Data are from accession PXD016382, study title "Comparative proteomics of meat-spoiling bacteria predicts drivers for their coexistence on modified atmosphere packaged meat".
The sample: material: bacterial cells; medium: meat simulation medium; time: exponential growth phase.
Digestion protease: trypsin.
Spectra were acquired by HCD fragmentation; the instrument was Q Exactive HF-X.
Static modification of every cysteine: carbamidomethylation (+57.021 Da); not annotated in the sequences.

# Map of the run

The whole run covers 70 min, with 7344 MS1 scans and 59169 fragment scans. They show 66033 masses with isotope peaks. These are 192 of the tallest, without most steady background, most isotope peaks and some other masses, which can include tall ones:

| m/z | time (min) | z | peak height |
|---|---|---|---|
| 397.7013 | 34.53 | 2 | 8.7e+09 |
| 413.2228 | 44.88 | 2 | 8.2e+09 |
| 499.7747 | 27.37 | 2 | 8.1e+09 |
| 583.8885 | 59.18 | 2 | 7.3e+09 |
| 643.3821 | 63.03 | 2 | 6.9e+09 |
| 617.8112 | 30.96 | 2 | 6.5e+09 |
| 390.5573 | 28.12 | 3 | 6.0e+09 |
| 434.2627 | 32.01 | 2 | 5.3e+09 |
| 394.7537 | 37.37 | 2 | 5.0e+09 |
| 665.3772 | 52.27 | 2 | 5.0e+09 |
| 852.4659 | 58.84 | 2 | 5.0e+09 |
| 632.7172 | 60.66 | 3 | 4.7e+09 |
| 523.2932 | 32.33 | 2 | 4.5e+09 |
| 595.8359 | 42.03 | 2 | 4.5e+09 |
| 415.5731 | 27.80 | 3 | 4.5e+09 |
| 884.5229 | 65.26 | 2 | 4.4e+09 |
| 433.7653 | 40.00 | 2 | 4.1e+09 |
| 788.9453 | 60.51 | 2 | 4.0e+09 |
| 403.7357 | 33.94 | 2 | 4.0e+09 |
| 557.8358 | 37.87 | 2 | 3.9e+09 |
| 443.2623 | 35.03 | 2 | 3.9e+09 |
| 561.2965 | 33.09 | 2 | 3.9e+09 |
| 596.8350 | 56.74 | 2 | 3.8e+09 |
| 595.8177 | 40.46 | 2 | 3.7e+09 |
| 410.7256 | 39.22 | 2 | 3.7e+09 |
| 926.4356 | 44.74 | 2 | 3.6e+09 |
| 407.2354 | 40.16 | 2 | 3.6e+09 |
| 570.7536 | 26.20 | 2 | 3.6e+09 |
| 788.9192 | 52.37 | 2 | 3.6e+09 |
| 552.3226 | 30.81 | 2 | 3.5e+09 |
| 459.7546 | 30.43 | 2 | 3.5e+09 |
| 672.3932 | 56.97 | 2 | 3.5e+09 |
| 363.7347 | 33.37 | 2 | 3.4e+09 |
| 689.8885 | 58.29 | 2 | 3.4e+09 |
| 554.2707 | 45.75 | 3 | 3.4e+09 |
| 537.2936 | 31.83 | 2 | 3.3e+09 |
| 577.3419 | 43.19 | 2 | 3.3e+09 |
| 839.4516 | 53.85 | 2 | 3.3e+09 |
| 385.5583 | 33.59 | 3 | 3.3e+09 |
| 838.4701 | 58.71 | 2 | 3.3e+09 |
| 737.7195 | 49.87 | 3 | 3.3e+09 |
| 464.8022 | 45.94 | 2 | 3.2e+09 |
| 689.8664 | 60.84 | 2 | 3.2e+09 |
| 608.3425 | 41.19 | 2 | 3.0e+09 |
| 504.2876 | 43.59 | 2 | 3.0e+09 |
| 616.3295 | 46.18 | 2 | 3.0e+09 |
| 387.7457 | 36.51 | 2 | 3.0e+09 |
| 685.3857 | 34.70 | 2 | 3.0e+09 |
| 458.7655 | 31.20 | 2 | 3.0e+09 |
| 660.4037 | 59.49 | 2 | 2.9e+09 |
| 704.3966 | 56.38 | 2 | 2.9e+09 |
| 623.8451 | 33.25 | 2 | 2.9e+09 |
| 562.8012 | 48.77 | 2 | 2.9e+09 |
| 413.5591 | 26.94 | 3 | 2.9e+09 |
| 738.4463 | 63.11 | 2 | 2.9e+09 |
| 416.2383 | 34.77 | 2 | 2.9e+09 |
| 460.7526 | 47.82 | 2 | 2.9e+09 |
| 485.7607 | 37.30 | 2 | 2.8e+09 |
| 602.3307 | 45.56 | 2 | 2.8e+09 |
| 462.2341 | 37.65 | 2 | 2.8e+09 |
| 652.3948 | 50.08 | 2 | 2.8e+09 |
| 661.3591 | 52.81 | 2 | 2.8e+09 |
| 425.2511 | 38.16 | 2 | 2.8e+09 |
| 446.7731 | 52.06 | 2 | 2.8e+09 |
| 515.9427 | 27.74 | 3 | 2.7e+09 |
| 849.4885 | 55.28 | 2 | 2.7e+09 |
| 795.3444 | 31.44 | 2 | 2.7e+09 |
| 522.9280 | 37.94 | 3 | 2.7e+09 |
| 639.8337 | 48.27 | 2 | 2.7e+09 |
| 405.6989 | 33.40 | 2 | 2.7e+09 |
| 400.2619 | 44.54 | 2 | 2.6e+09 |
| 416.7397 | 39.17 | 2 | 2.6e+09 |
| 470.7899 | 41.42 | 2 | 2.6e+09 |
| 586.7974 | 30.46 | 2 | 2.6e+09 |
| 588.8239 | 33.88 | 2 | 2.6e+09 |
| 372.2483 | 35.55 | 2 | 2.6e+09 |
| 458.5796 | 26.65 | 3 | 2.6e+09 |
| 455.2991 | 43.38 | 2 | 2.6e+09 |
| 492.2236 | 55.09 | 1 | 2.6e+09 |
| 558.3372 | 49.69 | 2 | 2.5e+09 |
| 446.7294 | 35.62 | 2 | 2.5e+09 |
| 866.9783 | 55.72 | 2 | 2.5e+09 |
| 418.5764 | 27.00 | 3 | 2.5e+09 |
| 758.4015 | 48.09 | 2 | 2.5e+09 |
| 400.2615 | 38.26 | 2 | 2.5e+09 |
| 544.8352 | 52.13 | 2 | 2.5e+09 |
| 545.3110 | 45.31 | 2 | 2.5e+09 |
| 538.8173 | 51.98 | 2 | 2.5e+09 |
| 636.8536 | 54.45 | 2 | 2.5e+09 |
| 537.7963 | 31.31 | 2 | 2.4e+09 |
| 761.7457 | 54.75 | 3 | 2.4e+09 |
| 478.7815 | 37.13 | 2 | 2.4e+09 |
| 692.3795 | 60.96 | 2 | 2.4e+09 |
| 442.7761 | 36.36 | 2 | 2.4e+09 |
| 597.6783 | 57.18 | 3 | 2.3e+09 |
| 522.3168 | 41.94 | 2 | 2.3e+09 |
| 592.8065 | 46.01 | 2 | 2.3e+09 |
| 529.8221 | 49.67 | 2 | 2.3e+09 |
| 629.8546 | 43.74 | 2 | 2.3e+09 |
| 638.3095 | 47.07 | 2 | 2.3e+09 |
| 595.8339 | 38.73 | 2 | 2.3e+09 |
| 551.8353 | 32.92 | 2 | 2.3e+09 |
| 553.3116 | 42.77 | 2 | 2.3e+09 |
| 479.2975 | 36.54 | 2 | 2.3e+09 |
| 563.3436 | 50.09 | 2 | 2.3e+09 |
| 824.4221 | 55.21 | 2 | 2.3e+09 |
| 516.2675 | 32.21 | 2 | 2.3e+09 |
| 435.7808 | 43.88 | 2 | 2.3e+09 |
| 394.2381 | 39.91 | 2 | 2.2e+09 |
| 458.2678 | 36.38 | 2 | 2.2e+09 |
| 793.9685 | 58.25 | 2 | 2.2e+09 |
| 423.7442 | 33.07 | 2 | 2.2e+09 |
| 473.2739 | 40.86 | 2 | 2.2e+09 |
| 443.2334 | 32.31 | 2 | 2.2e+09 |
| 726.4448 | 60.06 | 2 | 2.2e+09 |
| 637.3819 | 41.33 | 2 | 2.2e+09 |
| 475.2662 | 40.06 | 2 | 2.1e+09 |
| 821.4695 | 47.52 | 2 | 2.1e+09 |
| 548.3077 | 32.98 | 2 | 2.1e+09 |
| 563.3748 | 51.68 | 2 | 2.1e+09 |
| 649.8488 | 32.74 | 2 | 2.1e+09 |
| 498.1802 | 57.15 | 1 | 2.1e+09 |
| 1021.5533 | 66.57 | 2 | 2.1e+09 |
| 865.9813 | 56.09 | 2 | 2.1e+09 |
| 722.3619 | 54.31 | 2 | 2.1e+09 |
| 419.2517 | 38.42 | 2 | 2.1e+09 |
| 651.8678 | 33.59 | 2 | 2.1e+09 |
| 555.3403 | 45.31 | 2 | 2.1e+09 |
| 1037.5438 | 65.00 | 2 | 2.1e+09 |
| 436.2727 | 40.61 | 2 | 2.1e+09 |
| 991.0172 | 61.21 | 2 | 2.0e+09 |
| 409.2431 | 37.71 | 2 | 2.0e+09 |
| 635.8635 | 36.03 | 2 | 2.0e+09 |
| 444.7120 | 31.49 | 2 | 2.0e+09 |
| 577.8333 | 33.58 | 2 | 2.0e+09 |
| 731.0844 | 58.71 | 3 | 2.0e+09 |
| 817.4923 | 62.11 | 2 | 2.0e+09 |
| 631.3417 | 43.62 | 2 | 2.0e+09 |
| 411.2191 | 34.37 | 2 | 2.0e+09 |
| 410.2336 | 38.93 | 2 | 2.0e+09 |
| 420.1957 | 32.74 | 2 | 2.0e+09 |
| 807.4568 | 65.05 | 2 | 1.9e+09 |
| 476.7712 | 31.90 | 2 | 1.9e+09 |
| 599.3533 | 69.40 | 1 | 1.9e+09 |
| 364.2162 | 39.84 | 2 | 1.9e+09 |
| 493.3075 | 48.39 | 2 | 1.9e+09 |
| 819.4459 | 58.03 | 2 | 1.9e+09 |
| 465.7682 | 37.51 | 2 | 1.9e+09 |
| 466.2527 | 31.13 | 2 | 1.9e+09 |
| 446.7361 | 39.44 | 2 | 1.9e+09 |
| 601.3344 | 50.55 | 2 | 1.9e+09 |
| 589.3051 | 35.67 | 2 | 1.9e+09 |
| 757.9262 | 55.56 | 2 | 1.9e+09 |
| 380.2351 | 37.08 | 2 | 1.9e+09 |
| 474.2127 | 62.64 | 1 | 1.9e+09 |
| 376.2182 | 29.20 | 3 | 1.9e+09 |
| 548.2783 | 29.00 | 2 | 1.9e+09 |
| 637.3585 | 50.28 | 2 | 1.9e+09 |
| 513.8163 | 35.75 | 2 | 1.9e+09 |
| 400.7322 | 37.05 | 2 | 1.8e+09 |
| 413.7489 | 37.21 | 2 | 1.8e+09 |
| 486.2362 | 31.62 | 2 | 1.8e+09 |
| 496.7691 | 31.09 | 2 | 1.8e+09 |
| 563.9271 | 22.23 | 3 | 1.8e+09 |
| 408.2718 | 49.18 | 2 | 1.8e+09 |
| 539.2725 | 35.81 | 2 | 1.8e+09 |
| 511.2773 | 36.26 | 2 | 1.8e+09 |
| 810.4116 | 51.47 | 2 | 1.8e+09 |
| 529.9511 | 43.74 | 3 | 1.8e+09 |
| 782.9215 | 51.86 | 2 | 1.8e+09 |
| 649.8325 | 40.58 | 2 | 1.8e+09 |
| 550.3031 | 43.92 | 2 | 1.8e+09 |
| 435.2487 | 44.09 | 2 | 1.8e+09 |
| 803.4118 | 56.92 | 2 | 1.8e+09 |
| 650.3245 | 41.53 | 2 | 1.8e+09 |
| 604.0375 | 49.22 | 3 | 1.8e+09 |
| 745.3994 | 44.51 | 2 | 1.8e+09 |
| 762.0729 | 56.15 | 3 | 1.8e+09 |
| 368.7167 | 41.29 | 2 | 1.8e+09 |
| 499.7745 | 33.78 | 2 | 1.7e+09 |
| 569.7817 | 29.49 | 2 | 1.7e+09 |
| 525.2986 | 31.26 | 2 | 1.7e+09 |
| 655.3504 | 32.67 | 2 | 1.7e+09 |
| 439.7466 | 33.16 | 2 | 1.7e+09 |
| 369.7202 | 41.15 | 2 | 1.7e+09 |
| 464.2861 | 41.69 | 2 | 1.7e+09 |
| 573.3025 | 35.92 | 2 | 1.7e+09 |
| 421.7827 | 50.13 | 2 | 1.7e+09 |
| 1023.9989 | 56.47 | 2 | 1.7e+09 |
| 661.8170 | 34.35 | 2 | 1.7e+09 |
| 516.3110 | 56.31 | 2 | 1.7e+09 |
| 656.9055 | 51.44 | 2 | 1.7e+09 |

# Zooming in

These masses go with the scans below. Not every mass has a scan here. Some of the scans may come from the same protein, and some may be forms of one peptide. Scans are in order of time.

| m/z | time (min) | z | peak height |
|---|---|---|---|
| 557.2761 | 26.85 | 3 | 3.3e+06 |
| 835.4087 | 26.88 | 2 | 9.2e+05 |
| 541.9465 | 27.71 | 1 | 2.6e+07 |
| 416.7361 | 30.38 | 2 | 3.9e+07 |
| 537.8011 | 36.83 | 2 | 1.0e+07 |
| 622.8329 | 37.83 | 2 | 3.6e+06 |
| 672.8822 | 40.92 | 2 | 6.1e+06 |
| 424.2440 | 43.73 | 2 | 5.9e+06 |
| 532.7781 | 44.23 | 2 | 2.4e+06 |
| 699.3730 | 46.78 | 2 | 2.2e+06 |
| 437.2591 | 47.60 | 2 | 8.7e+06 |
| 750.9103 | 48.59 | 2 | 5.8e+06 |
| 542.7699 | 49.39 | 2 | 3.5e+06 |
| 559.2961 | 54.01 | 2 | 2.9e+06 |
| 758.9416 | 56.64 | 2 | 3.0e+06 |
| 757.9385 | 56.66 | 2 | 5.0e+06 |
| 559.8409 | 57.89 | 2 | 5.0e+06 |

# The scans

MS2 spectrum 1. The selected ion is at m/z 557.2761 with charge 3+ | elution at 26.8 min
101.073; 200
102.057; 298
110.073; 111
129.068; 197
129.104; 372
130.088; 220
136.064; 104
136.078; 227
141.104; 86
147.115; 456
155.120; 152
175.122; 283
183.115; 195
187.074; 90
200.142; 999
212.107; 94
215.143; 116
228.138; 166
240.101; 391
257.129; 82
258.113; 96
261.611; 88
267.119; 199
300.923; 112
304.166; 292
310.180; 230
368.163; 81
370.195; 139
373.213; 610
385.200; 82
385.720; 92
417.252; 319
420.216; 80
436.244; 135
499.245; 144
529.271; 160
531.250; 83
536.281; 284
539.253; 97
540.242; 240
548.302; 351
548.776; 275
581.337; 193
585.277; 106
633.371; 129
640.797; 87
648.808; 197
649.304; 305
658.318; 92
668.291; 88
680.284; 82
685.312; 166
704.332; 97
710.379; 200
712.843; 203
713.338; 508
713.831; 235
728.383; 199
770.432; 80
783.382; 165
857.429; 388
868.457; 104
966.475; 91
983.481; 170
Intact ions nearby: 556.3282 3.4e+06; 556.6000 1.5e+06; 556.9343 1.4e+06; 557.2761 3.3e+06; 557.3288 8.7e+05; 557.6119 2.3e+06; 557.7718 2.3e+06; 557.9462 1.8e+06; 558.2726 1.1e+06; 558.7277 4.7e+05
Fragment assignments: 147.115 = y1 +K, 373.213 = y3 +PE, 536.281 = y4 +Y, 228.138 = b2 +NL, 649.304 = b10++, 129.104 = y1-H2O, 130.088 = y1-NH3, 783.382 = y6-H2O, 585.277 = y9-NH3++, 648.808 = y10-H2O++, 712.843 = y11-H2O++, 713.338 = y11-NH3++, 640.797 = b10-NH3++, 200.142 = a2, 101.073 = Q immonium, 102.057 = E immonium, 110.073 = H immonium, 136.078 = Y immonium
Ranking:
1. NLQQQEQQHYPEK - 90%
Source protein: Putative endonuclease Z1 domain-containing protein (CNY62_12600, A0A1D2LAA9)
Further peaks fit a co-eluting peptide: GRGNNGEDGTEGTIYK, charge 3, m/z 556.60; its peaks: 310.180 = y2, 385.200 = b4, 499.245 = b5, 581.337 = y5, 685.312 = b7, 710.379 = y6, 868.457 = y8, 983.481 = y9

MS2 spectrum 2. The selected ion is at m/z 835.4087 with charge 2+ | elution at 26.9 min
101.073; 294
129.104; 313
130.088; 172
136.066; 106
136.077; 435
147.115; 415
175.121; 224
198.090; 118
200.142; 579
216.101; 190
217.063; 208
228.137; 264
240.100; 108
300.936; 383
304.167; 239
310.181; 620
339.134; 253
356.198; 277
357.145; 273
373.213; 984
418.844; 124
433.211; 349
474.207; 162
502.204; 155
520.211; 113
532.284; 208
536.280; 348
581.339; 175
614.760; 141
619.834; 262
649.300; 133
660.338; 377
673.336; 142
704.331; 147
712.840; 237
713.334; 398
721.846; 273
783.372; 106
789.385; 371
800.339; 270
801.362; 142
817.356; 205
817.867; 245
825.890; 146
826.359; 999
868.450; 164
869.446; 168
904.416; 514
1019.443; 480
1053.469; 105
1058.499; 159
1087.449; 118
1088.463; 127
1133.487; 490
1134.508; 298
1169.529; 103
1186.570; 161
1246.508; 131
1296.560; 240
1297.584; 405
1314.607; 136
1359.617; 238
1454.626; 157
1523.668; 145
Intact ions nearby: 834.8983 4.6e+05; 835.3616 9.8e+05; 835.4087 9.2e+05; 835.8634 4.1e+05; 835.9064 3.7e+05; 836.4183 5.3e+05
Same neutral mass as scan 1, at another charge and at about the same time. Shared peaks include that scan's b2, b10++, y1, y3 and y4.
Fragment assignments: 147.115 = y1 +K, 373.213 = y3 +PE, 536.280 = y4 +Y, 673.336 = y5 +H, 1058.499 = y8 +EQQ, 1186.570 = y9 +Q, 1314.607 = y10 +Q, 721.846 = y11++ +Q, 228.137 = b2 +NL, 356.198 = b3 +Q, 1134.508 = b9, 1297.584 = b10 +Y, 649.300 = b10++, 1523.668 = b12 +PE, 129.104 = y1-H2O, 130.088 = y1-NH3, 783.372 = y6-H2O, 1169.529 = y9-NH3, 712.840 = y11-H2O++, 713.334 = y11-NH3++, 200.142 = a2, 101.073 = Q immonium, 136.077 = Y immonium
Ranking:
1. NLQQQEQQHYPEK - 99%
Source protein: Putative endonuclease Z1 domain-containing protein (CNY62_12600, A0A1D2LAA9)
Further peaks fit a co-eluting peptide: GRGNNGEDGTEGTIYK, charge 2, m/z 834.40; its peaks: 310.181 = y2, 581.339 = y5, 800.339 = b8, 868.450 = y8, 1087.449 = b11

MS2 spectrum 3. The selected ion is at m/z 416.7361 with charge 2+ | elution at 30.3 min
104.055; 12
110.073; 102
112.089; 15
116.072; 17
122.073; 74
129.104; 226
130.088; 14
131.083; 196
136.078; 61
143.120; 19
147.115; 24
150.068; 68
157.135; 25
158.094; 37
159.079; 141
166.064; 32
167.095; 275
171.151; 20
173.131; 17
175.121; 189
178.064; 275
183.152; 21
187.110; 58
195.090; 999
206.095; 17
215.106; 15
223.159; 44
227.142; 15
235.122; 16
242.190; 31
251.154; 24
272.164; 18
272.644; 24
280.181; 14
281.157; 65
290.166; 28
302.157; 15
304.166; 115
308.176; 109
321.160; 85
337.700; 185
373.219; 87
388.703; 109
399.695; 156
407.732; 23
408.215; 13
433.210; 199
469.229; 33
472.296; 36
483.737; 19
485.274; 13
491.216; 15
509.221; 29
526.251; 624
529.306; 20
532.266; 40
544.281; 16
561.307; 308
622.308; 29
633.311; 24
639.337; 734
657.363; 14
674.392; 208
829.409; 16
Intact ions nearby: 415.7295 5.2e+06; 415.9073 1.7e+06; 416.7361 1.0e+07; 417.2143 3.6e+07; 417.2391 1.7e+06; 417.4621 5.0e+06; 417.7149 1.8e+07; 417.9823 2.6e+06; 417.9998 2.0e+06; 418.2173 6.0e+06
Fragment assignments: 175.121 = y1 +R, 304.166 = y2 +E, 561.307 = y4 +EK, 281.157 = y4++, 674.392 = y5 +I, 337.700 = y5++, 373.219 = y6++ +A, 159.079 = b2 +SA, 272.164 = b3 +I, 529.306 = b5 +EK, 158.094 = y1-NH3, 544.281 = y4-NH3, 272.644 = y4-NH3++, 657.363 = y5-NH3, 131.083 = a2, 407.732 = parent-H2O++, 112.089 = R-NH3 immonium
Ranking:
1. SAIEKER - 60%
2. SAIKEER - 5%
3. anything else - 35%
The peaks leave doubt about the order of one residue pair.
Source protein: TlyA family RNA methyltransferase (KII88_06930, A0AB35G0K6, Leuconostoc gelidum), if the peptide is right

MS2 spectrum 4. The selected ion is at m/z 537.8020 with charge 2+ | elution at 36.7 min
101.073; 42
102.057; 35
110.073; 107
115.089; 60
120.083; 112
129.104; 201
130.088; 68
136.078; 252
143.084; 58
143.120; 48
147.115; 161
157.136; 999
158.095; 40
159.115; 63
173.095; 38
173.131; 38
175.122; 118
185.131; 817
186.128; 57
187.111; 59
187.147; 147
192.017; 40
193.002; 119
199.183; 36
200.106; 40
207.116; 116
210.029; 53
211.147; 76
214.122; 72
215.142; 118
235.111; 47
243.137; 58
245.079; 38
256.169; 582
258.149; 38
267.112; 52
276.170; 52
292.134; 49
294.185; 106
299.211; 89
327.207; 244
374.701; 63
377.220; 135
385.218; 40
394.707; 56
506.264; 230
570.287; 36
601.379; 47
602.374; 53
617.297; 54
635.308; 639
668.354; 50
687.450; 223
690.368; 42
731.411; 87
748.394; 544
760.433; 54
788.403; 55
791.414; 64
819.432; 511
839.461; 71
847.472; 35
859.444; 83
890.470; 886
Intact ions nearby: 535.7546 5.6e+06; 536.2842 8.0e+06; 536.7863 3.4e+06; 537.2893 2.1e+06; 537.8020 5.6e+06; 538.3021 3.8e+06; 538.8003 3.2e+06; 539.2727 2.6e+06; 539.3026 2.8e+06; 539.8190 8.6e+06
Fragment assignments: 175.122 = y1 +R, 276.170 = y2 +T, 377.220 = y3 +T, 506.264 = y4 +E, 635.308 = y5 +E, 748.394 = y6 +I, 374.701 = y6++, 819.432 = y7 +A, 890.470 = y8 +A, 185.131 = b2 +AL, 256.169 = b3 +A, 327.207 = b4 +A, 158.095 = y1-NH3, 617.297 = y5-H2O, 157.136 = a2, 299.211 = a4, 115.089 = internal AA-CO, 143.084 = internal AA, 215.142 = internal IE-CO, 243.137 = internal IE, 102.057 = E immonium
Ranking:
1. ALAAIEETTR - 99%
Source protein: Mechanosensitive ion channel family protein (mscT, A0A291BZ52)

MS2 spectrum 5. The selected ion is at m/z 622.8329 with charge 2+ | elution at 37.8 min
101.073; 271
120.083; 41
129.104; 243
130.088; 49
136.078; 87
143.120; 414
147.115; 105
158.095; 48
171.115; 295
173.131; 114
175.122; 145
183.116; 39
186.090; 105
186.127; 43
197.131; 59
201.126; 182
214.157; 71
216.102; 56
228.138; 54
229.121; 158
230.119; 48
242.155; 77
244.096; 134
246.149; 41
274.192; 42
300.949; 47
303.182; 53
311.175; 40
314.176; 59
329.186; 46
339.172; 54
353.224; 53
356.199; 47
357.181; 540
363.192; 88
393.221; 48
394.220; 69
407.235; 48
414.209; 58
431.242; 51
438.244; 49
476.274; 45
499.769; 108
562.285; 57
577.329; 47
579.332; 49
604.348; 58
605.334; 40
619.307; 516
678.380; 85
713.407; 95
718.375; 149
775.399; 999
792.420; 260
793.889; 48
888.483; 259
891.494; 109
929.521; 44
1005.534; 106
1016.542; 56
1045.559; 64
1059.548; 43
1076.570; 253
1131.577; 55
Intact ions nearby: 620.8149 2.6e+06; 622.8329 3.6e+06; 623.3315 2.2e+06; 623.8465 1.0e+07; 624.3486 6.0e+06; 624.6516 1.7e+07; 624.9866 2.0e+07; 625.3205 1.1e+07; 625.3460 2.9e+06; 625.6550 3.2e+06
Fragment assignments: 175.122 = y1 +R, 303.182 = y2 +Q, 431.242 = y3 +Q, 562.285 = y4 +M, 619.307 = y5 +G, 718.375 = y6 +V, 775.399 = y7 +G, 888.483 = y8 +I, 1016.542 = y9 +Q, 1131.577 = y10 +D, 229.121 = b2 +ID, 357.181 = b3 +Q, 158.095 = y1-NH3, 339.172 = b3-H2O, 201.126 = a2, 329.186 = a3, 143.120 = internal IG-CO, 171.115 = internal IG, 214.157 = internal QI-CO, 216.102 = internal DQ-CO, 242.155 = internal QI, 244.096 = internal DQ, 101.073 = Q immonium
Ranking:
1. IDQIGVGMQQR - 99%
Source protein: Guanosine ABC transporter (ATP-binding protein) (nupO, A0A2X0PZL5)

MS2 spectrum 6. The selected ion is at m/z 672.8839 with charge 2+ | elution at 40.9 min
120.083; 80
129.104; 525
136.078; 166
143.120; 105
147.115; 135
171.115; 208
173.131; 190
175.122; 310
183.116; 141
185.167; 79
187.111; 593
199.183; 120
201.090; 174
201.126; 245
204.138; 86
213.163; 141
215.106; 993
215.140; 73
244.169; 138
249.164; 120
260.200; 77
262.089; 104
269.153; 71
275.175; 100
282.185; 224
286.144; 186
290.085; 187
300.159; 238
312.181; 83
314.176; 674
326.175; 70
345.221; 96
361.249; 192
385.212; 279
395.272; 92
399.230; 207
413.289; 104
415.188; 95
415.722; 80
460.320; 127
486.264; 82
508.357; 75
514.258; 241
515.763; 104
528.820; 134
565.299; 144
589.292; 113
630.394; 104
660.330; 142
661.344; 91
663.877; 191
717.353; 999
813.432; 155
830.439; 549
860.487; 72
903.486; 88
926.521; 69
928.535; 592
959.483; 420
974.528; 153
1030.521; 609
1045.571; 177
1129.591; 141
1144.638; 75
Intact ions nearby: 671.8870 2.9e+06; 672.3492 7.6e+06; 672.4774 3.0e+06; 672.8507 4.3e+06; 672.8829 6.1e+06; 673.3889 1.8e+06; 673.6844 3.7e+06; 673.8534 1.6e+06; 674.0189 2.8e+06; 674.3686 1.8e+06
Fragment assignments: 147.115 = y1 +K, 661.344 = y6, 903.486 = y8 +EI, 1144.638 = y10 +IK, 201.090 = b2 +EA, 314.176 = b3 +I, 813.432 = b7, 129.104 = y1-H2O, 663.877 = parent-H2O++
Ranking:
1. EAIKEIEALSNK - 90%
Source protein: Guanosine ABC transporter (ATP-binding protein) (nupO, A0A2X0PZL5)
Further peaks fit a co-eluting peptide: DVVAEIGANYHR, charge 2, m/z 672.35; its peaks: 175.122 = y1, 215.106 = b2, 312.181 = y2, 385.212 = b4, 514.258 = b5, 589.292 = y4, 660.330 = y5, 717.353 = y6, 830.439 = y7, 959.483 = y8, 1030.521 = y9, 1129.591 = y10

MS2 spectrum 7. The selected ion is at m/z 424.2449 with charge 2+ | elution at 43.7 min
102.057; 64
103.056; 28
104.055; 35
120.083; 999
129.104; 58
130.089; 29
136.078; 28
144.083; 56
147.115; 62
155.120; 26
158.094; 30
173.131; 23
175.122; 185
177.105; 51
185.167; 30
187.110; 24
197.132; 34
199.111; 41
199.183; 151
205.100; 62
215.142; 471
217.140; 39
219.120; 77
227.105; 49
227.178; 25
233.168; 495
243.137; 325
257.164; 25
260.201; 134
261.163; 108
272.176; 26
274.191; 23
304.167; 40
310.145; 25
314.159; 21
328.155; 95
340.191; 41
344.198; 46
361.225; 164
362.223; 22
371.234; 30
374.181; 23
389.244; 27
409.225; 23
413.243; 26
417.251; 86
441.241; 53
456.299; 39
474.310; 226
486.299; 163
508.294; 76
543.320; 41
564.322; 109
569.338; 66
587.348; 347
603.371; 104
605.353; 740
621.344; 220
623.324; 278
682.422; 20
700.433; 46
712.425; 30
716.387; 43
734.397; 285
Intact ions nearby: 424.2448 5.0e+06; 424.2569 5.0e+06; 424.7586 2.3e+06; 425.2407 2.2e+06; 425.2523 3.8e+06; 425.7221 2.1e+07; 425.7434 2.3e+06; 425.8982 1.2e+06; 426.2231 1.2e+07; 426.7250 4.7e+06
Fragment assignments: 175.122 = y1 +R, 274.191 = y2 +V, 361.225 = y3 +S, 474.310 = y4 +L, 605.353 = y5 +M, 734.397 = y6 +E, 243.137 = b2 +LE, 374.181 = b3 +M, 158.094 = y1-NH3, 257.164 = y2-NH3, 344.198 = y3-NH3, 456.299 = y4-H2O, 587.348 = y5-H2O, 716.387 = y6-H2O, 215.142 = a2, 102.057 = E immonium, 104.055 = M immonium
Ranking:
1. LEMLSVR - 99%
Source protein: Putative Serine/threonine-protein kinase RsbT (BTBSAS_10302, A0A1D2KXX5)

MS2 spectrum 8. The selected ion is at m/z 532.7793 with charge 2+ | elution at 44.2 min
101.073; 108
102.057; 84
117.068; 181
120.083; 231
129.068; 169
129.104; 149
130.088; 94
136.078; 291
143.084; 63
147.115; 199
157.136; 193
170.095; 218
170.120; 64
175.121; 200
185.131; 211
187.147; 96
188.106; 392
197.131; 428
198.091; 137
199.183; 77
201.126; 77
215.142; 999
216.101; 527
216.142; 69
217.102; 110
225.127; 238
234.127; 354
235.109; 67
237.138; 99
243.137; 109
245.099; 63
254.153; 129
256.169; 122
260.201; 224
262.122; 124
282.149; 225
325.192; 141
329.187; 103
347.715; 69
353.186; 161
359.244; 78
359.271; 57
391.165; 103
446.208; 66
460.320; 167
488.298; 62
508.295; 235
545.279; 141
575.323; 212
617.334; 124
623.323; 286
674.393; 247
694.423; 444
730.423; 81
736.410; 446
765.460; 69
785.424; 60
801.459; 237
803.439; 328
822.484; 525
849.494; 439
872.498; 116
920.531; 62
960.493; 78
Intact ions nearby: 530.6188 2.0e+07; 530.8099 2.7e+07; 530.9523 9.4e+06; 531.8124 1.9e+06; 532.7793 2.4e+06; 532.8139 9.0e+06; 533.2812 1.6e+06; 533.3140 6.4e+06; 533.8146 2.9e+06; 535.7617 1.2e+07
Fragment assignments: 175.121 = y1 +R, 359.244 = y3 +AI, 575.323 = y5 +TD, 674.393 = y6 +V, 803.439 = y7 +E, 262.122 = b2 +NF, 391.165 = b3 +E, 329.187 = y6-NH3++, 785.424 = y7-H2O, 245.099 = b2-NH3, 234.127 = a2, 102.057 = E immonium, 120.083 = F immonium
Ranking:
1. NFEVTDAIR - 80%
2. anything else - 20%
Source protein: Ribosome hibernation promoting factor (raiA, A0A1D2KJE2), if the peptide is right

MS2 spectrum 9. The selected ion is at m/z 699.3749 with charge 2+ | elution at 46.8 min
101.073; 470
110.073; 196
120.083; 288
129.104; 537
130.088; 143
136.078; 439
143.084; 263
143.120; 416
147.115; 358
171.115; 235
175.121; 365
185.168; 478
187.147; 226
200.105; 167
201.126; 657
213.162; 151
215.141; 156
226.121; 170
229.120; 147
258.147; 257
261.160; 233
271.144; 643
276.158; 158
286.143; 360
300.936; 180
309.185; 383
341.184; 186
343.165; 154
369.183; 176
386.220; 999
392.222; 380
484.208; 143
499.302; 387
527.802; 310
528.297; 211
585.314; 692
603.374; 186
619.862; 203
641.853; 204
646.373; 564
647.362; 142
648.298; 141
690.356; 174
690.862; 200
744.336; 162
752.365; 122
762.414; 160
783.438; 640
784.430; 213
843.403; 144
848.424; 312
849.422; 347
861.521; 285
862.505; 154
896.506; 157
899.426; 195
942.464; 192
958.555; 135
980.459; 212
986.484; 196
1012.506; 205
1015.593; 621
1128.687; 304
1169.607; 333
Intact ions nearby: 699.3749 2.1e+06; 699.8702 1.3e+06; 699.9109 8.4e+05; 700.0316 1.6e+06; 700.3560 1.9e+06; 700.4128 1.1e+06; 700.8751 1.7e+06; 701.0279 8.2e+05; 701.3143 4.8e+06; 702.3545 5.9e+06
Fragment assignments: 175.121 = y1 +R, 386.220 = y3 +PN, 499.302 = y4 +I, 646.373 = y5 +F, 783.438 = y6 +H, 392.222 = y6++, 896.506 = y7 +I, 527.802 = y9++ +GT, 1169.607 = y10 +N[Deamidated], 585.314 = y10++, 641.853 = y11++ +L, 229.120 = b2 +DL, 752.365 = b7, 899.426 = b8 +F, 1012.506 = b9 +I, 369.183 = y3-NH3, 484.208 = b5-H2O, 201.126 = a2, 690.356 = parent-H2O++, 690.862 = parent-NH3++, 187.147 = internal TI-CO, 215.141 = internal TI, 261.160 = internal FI, 286.143 = internal LN[Deamidated]G, 110.073 = H immonium, 120.083 = F immonium
Ranking:
1. DLN[Deamidated]GTIHFIPNR - 80%
2. anything else - 20%
Source protein: Mechanosensitive ion channel family protein (mscT, A0A291BZ52), if the peptide is right

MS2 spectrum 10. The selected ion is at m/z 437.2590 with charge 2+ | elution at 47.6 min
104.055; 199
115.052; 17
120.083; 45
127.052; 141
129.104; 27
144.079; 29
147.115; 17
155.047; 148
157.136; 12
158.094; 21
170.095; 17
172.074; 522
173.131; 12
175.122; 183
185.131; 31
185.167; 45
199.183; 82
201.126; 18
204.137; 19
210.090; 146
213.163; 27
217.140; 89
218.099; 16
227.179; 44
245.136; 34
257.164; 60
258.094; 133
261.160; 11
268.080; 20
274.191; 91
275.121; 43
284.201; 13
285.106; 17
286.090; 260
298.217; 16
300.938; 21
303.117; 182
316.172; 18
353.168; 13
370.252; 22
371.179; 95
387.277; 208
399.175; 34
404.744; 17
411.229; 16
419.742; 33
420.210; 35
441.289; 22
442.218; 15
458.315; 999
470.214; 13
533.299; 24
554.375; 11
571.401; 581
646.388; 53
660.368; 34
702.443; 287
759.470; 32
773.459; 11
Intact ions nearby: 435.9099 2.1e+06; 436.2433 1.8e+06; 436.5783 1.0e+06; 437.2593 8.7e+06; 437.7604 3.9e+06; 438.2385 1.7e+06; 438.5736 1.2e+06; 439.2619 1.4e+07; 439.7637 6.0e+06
Fragment assignments: 175.122 = y1 +R, 274.191 = y2 +V, 387.277 = y3 +L, 458.315 = y4 +A, 571.401 = y5 +L, 702.443 = y6 +M, 172.074 = b2 +GN, 303.117 = b3 +M, 158.094 = y1-NH3, 257.164 = y2-NH3, 370.252 = y3-NH3, 441.289 = y4-NH3, 554.375 = y5-NH3, 155.047 = b2-NH3, 285.106 = b3-H2O, 286.090 = b3-NH3, 399.175 = b4-NH3, 470.214 = b5-NH3, 144.079 = a2, 275.121 = a3, 157.136 = internal LA-CO, 185.131 = internal LA, 185.167 = internal LV-CO, 213.163 = internal LV, 217.140 = internal ML-CO, 245.136 = internal ML, 284.201 = internal ALV, 298.217 = internal LAL, 316.172 = internal MLA, 104.055 = M immonium
Ranking:
1. GNMLALVR - 99%
Source protein: Mechanosensitive ion channel family protein (mscT, A0A291BZ52)

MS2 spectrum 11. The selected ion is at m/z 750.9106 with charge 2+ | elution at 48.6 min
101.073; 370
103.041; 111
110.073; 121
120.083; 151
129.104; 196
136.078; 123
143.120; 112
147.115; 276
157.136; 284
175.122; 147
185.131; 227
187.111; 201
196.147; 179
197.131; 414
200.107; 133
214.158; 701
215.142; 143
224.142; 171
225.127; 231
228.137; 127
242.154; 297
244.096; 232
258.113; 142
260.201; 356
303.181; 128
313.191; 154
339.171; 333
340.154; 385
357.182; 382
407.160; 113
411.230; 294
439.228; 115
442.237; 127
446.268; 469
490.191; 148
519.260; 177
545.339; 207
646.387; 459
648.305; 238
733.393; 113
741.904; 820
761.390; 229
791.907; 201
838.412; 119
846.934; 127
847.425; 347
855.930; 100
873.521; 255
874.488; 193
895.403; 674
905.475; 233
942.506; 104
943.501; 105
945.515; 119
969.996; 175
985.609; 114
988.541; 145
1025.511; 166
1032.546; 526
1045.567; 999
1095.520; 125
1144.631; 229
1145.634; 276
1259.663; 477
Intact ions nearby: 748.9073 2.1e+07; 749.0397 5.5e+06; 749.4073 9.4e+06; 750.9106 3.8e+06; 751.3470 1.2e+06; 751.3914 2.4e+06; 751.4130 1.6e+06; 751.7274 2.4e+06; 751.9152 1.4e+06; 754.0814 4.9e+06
Fragment assignments: 147.115 = y1 +K, 260.201 = y2 +I, 446.268 = y4 +GE, 545.339 = y5 +V, 646.387 = y6 +T, 873.521 = y8 +NI, 988.541 = y9 +D, 1045.567 = y10 +G, 1144.631 = y11 +V, 1259.663 = y12 +D, 242.154 = b2 +QL, 357.182 = b3 +D, 129.104 = y1-H2O, 224.142 = b2-H2O, 225.127 = b2-NH3, 339.171 = b3-H2O, 340.154 = b3-NH3, 439.228 = b4-NH3, 838.412 = b8-NH3, 101.073 = a1, 214.158 = a2, 741.904 = parent-H2O++, 197.131 = internal IT-H2O, 215.142 = internal IT, 228.137 = internal NI
Ranking:
1. QLDVGDNITVGEIK - 99%
Source protein: Mechanosensitive ion channel family protein (mscT, A0A291BZ52)
Further peaks fit a co-eluting peptide: LAQEVQGNEHISALIESEQR, charge 3, m/z 751.06; its peaks: 175.122 = y1, 185.131 = b2, 303.181 = y2, 313.191 = b3, 442.237 = b4, 519.260 = y4, 648.305 = y5, 761.390 = y6, 945.515 = y8, 1032.546 = y9, 1145.634 = y10

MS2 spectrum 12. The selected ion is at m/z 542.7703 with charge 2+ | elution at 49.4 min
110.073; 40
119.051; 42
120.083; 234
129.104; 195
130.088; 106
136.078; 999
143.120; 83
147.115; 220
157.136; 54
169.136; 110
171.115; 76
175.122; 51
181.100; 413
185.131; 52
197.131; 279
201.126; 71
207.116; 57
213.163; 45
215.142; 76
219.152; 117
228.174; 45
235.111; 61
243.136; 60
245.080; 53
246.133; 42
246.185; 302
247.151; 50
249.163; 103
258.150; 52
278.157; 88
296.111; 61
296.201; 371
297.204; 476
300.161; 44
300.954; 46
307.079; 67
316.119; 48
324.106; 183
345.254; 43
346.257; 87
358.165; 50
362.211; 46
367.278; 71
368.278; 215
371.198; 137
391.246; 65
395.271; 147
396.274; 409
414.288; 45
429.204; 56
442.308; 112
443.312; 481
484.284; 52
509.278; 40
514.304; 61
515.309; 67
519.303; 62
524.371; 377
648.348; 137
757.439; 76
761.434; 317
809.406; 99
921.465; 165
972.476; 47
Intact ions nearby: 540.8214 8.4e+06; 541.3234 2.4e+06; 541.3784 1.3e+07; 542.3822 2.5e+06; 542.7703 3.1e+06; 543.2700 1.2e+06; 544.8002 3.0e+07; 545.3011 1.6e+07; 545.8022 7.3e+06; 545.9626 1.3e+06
Fragment assignments: 147.115 = y1 +K, 278.157 = y2 +M, 391.246 = y3 +L, 519.303 = y4 +Q, 648.348 = y5 +E, 761.434 = y6 +L, 921.465 = y7 +C, 324.106 = b2 +YC, 129.104 = y1-H2O, 130.088 = y1-NH3, 296.111 = a2, 371.198 = internal LEQ, 484.284 = internal LEQL, 136.078 = Y immonium
Ranking:
1. YCLEQLMK - 99%
Source protein: Tyrosine recombinase XerC (codV, A0A1D2LY77)
Further peaks fit a co-eluting peptide: IYNWFSQK, charge 2, m/z 543.28; its peaks: 362.211 = y3, 509.278 = y4, 809.406 = y6, 972.476 = y7

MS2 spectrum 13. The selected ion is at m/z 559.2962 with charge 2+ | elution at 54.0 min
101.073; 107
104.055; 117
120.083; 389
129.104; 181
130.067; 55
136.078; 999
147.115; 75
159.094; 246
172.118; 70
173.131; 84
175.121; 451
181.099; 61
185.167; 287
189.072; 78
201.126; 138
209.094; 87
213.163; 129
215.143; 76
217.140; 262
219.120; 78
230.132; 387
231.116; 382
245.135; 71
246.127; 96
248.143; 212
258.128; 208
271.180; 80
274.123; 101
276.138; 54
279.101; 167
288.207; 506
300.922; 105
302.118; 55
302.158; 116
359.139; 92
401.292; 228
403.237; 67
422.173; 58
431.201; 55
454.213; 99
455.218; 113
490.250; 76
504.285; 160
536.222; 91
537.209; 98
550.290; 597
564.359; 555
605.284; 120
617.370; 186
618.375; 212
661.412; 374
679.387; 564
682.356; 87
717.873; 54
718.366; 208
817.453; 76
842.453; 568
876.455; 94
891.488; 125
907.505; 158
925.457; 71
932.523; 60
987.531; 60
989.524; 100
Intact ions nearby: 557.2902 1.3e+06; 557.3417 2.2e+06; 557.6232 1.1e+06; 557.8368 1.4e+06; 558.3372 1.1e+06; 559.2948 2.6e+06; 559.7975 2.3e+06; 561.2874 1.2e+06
Fragment assignments: 175.121 = y1 +R, 288.207 = y2 +L, 401.292 = y3 +L, 564.359 = y4 +Y, 679.387 = y5 +D, 842.453 = y6 +Y, 989.524 = y7 +F, 276.138 = b2 +QF, 271.180 = y2-NH3, 258.128 = b2-H2O, 422.173 = b3-NH3, 536.222 = b4-H2O, 537.209 = b4-NH3, 925.457 = b7-H2O, 101.073 = a1, 248.143 = a2, 550.290 = parent-H2O++, 279.101 = internal YD, 120.083 = F immonium, 136.078 = Y immonium
Ranking:
1. QFYDYLLR - 99%
Source protein: Tyrosine recombinase XerC (codV, A0A1D2LY77)

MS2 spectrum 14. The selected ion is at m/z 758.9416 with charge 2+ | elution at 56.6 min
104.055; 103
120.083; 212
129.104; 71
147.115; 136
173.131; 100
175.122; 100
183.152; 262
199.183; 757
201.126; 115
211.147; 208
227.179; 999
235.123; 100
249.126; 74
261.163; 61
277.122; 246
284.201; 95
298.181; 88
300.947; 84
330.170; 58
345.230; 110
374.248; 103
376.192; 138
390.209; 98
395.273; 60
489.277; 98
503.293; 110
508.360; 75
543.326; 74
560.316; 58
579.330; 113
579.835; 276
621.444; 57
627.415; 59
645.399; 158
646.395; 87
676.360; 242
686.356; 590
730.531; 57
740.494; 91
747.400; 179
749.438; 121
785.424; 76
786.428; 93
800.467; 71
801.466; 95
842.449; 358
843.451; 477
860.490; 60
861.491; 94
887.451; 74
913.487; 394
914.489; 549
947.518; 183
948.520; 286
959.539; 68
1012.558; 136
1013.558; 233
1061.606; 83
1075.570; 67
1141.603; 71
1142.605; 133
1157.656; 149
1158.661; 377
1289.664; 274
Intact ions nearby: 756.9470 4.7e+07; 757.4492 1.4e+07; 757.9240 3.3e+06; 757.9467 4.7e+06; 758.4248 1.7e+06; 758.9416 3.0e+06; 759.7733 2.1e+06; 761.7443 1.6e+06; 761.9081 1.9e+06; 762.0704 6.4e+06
Fragment assignments: 147.115 = y1 +K, 676.360 = y6, 747.400 = y7 +A, 860.490 = y8 +I, 947.518 = y9 +S, 1157.656 = y11 +PL, 579.330 = y11++, 227.179 = b2 +LL, 129.104 = y1-H2O, 843.451 = y8-NH3, 199.183 = a2, 298.181 = internal PLS, 104.055 = M immonium, 579.835 = y11++ isotope, 861.491 = y8 isotope, 948.520 = y9 isotope, 1158.661 = y11 isotope
Ranking:
1. LLMPLSIAPTTETK at M+2 - 85%
2. anything else - 15%
Source protein: Mechanosensitive ion channel family protein (mscT, A0A291BZ52)

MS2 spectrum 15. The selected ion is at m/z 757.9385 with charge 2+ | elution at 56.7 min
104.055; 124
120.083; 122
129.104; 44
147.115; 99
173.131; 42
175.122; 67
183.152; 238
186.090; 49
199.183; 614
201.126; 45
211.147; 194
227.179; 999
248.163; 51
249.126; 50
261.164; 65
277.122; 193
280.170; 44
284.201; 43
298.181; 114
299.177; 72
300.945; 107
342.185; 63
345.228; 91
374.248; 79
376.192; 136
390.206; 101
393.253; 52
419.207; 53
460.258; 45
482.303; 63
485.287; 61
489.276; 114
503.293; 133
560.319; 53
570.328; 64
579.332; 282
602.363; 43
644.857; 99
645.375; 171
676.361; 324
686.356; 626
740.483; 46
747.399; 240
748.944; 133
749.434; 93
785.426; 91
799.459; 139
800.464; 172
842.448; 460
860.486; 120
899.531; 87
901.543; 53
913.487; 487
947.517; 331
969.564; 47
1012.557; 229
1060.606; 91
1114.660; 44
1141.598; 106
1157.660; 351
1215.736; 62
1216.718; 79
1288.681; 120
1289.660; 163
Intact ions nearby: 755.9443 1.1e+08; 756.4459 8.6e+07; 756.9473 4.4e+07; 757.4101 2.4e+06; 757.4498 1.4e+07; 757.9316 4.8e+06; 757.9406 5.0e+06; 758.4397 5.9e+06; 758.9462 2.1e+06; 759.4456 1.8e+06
Fragment assignments: 147.115 = y1 +K, 248.163 = y2 +T, 676.361 = y6, 747.399 = y7 +A, 860.486 = y8 +I, 947.517 = y9 +S, 1060.606 = y10 +L, 1157.660 = y11 +P, 579.332 = y11++, 644.857 = y12++ +M, 227.179 = b2 +LL, 129.104 = y1-H2O, 570.328 = y11-H2O++, 199.183 = a2, 749.434 = parent-NH3++, 173.131 = internal LS-CO, 183.152 = internal PL-CO, 201.126 = internal LS, 211.147 = internal PL, 280.170 = internal PLS-H2O, 298.181 = internal PLS, 482.303 = internal PLSIA, 104.055 = M immonium
Ranking:
1. LLMPLSIAPTTETK - 99%
Source protein: Mechanosensitive ion channel family protein (mscT, A0A291BZ52)
Further peaks fit a co-eluting peptide: ILFEVAGVPEDVAR, charge 2, m/z 757.93; its peaks: 175.122 = y1, 345.228 = y3, 374.248 = b3, 460.258 = y4, 503.293 = b4, 602.363 = b5, 686.356 = y6, 785.426 = y7, 842.448 = y8, 913.487 = y9, 1012.557 = y10, 1141.598 = y11

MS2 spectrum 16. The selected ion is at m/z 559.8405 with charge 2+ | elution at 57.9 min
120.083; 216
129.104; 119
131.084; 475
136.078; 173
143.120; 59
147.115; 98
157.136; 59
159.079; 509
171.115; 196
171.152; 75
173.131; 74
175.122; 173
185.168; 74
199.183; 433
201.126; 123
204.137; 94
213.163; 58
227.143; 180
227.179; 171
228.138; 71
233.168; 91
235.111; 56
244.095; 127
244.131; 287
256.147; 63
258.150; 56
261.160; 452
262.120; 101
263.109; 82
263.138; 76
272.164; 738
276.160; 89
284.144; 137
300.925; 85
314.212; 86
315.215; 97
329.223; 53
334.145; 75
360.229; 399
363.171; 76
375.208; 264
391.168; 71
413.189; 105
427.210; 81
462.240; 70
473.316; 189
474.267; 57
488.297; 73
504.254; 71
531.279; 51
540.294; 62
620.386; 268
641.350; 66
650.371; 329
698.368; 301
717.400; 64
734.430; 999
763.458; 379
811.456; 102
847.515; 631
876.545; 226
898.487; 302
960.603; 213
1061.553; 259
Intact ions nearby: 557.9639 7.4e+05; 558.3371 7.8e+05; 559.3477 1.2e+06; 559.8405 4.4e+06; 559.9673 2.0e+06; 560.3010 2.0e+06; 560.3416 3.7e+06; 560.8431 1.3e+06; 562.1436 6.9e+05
Fragment assignments: 147.115 = y1 +K, 204.137 = y2 +G, 261.160 = y3 +G, 360.229 = y4 +V, 473.316 = y5 +I, 620.386 = y6 +F, 734.430 = y7 +N, 847.515 = y8 +I, 960.603 = y9 +L, 159.079 = b2 +SA, 272.164 = b3 +L, 129.104 = y1-H2O, 244.131 = y3-NH3, 717.400 = y7-NH3, 131.084 = a2, 185.168 = internal IV-CO, 199.183 = internal LI-CO, 213.163 = internal IV, 227.179 = internal LI, 228.138 = internal IN, 262.120 = internal NF, 375.208 = internal INF, 488.297 = internal LINF, 120.083 = F immonium
Ranking:
1. SALINFIVGGK - 99%
Source protein: Putative endonuclease Z1 domain-containing protein (CNY62_12600, A0A1D2LAA9)
Further peaks fit a co-eluting peptide: IGADFLYSLGTLHDR, charge 3, m/z 559.97; its peaks: 171.115 = b2, 175.122 = y1, 427.210 = y3, 504.254 = b5, 540.294 = y4, 641.350 = y5, 698.368 = y6, 811.456 = y7, 898.487 = y8, 1061.553 = y9

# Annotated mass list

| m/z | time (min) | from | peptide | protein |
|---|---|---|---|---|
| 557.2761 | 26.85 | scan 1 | NLQQQEQQHYPEK | Putative endonuclease Z1 domain-containing protein (A0A1D2LAA9) |
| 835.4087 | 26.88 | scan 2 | NLQQQEQQHYPEK | Putative endonuclease Z1 domain-containing protein (A0A1D2LAA9) |
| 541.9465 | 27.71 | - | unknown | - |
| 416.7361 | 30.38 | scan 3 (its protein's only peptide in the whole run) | SAIEKER (uncertain) | TlyA family RNA methyltransferase (A0AB35G0K6), if the peptide is right (rests on one peptide) |
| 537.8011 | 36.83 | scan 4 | ALAAIEETTR | mscT |
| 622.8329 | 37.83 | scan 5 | IDQIGVGMQQR | nupO |
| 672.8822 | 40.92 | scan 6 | EAIKEIEALSNK | nupO |
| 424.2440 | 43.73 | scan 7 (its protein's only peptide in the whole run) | LEMLSVR | Putative Serine/threonine-protein kinase RsbT (A0A1D2KXX5) (rests on one peptide) |
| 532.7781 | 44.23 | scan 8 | NFEVTDAIR (uncertain) | raiA, if the peptide is right |
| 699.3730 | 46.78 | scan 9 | DLN[Deamidated]GTIHFIPNR (uncertain) | mscT, if the peptide is right |
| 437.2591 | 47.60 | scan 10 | GNMLALVR | mscT |
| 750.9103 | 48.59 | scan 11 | QLDVGDNITVGEIK | mscT |
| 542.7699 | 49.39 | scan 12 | YCLEQLMK | codV |
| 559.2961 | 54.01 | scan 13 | QFYDYLLR | codV |
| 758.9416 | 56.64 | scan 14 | LLMPLSIAPTTETK at M+2 | mscT |
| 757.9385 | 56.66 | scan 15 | LLMPLSIAPTTETK | mscT |
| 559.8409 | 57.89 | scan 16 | SALINFIVGGK | Putative endonuclease Z1 domain-containing protein (A0A1D2LAA9) |

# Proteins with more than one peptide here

- Scans 1, 2 and 16: 2 peptides of Putative endonuclease Z1 domain-containing protein (CNY62_12600, A0A1D2LAA9). These scans cover residues 301-311 and 314-326 of its 730 residues.
- Scans 4, 10, 11, 14 and 15: 4 peptides of Mechanosensitive ion channel family protein (mscT, A0A291BZ52). These scans cover residues 142-155, 192-199, 211-220 and 279-292 of its 292 residues. Scan 9 may belong here too.
- Scans 5 and 6: 2 peptides of Guanosine ABC transporter (ATP-binding protein) (nupO, A0A2X0PZL5). These scans cover residues 116-127 and 138-148 of its 506 residues.
- Scans 12 and 13: 2 peptides of Tyrosine recombinase XerC (codV, A0A1D2LY77). These scans cover residues 82-89 and 229-236 of its 301 residues.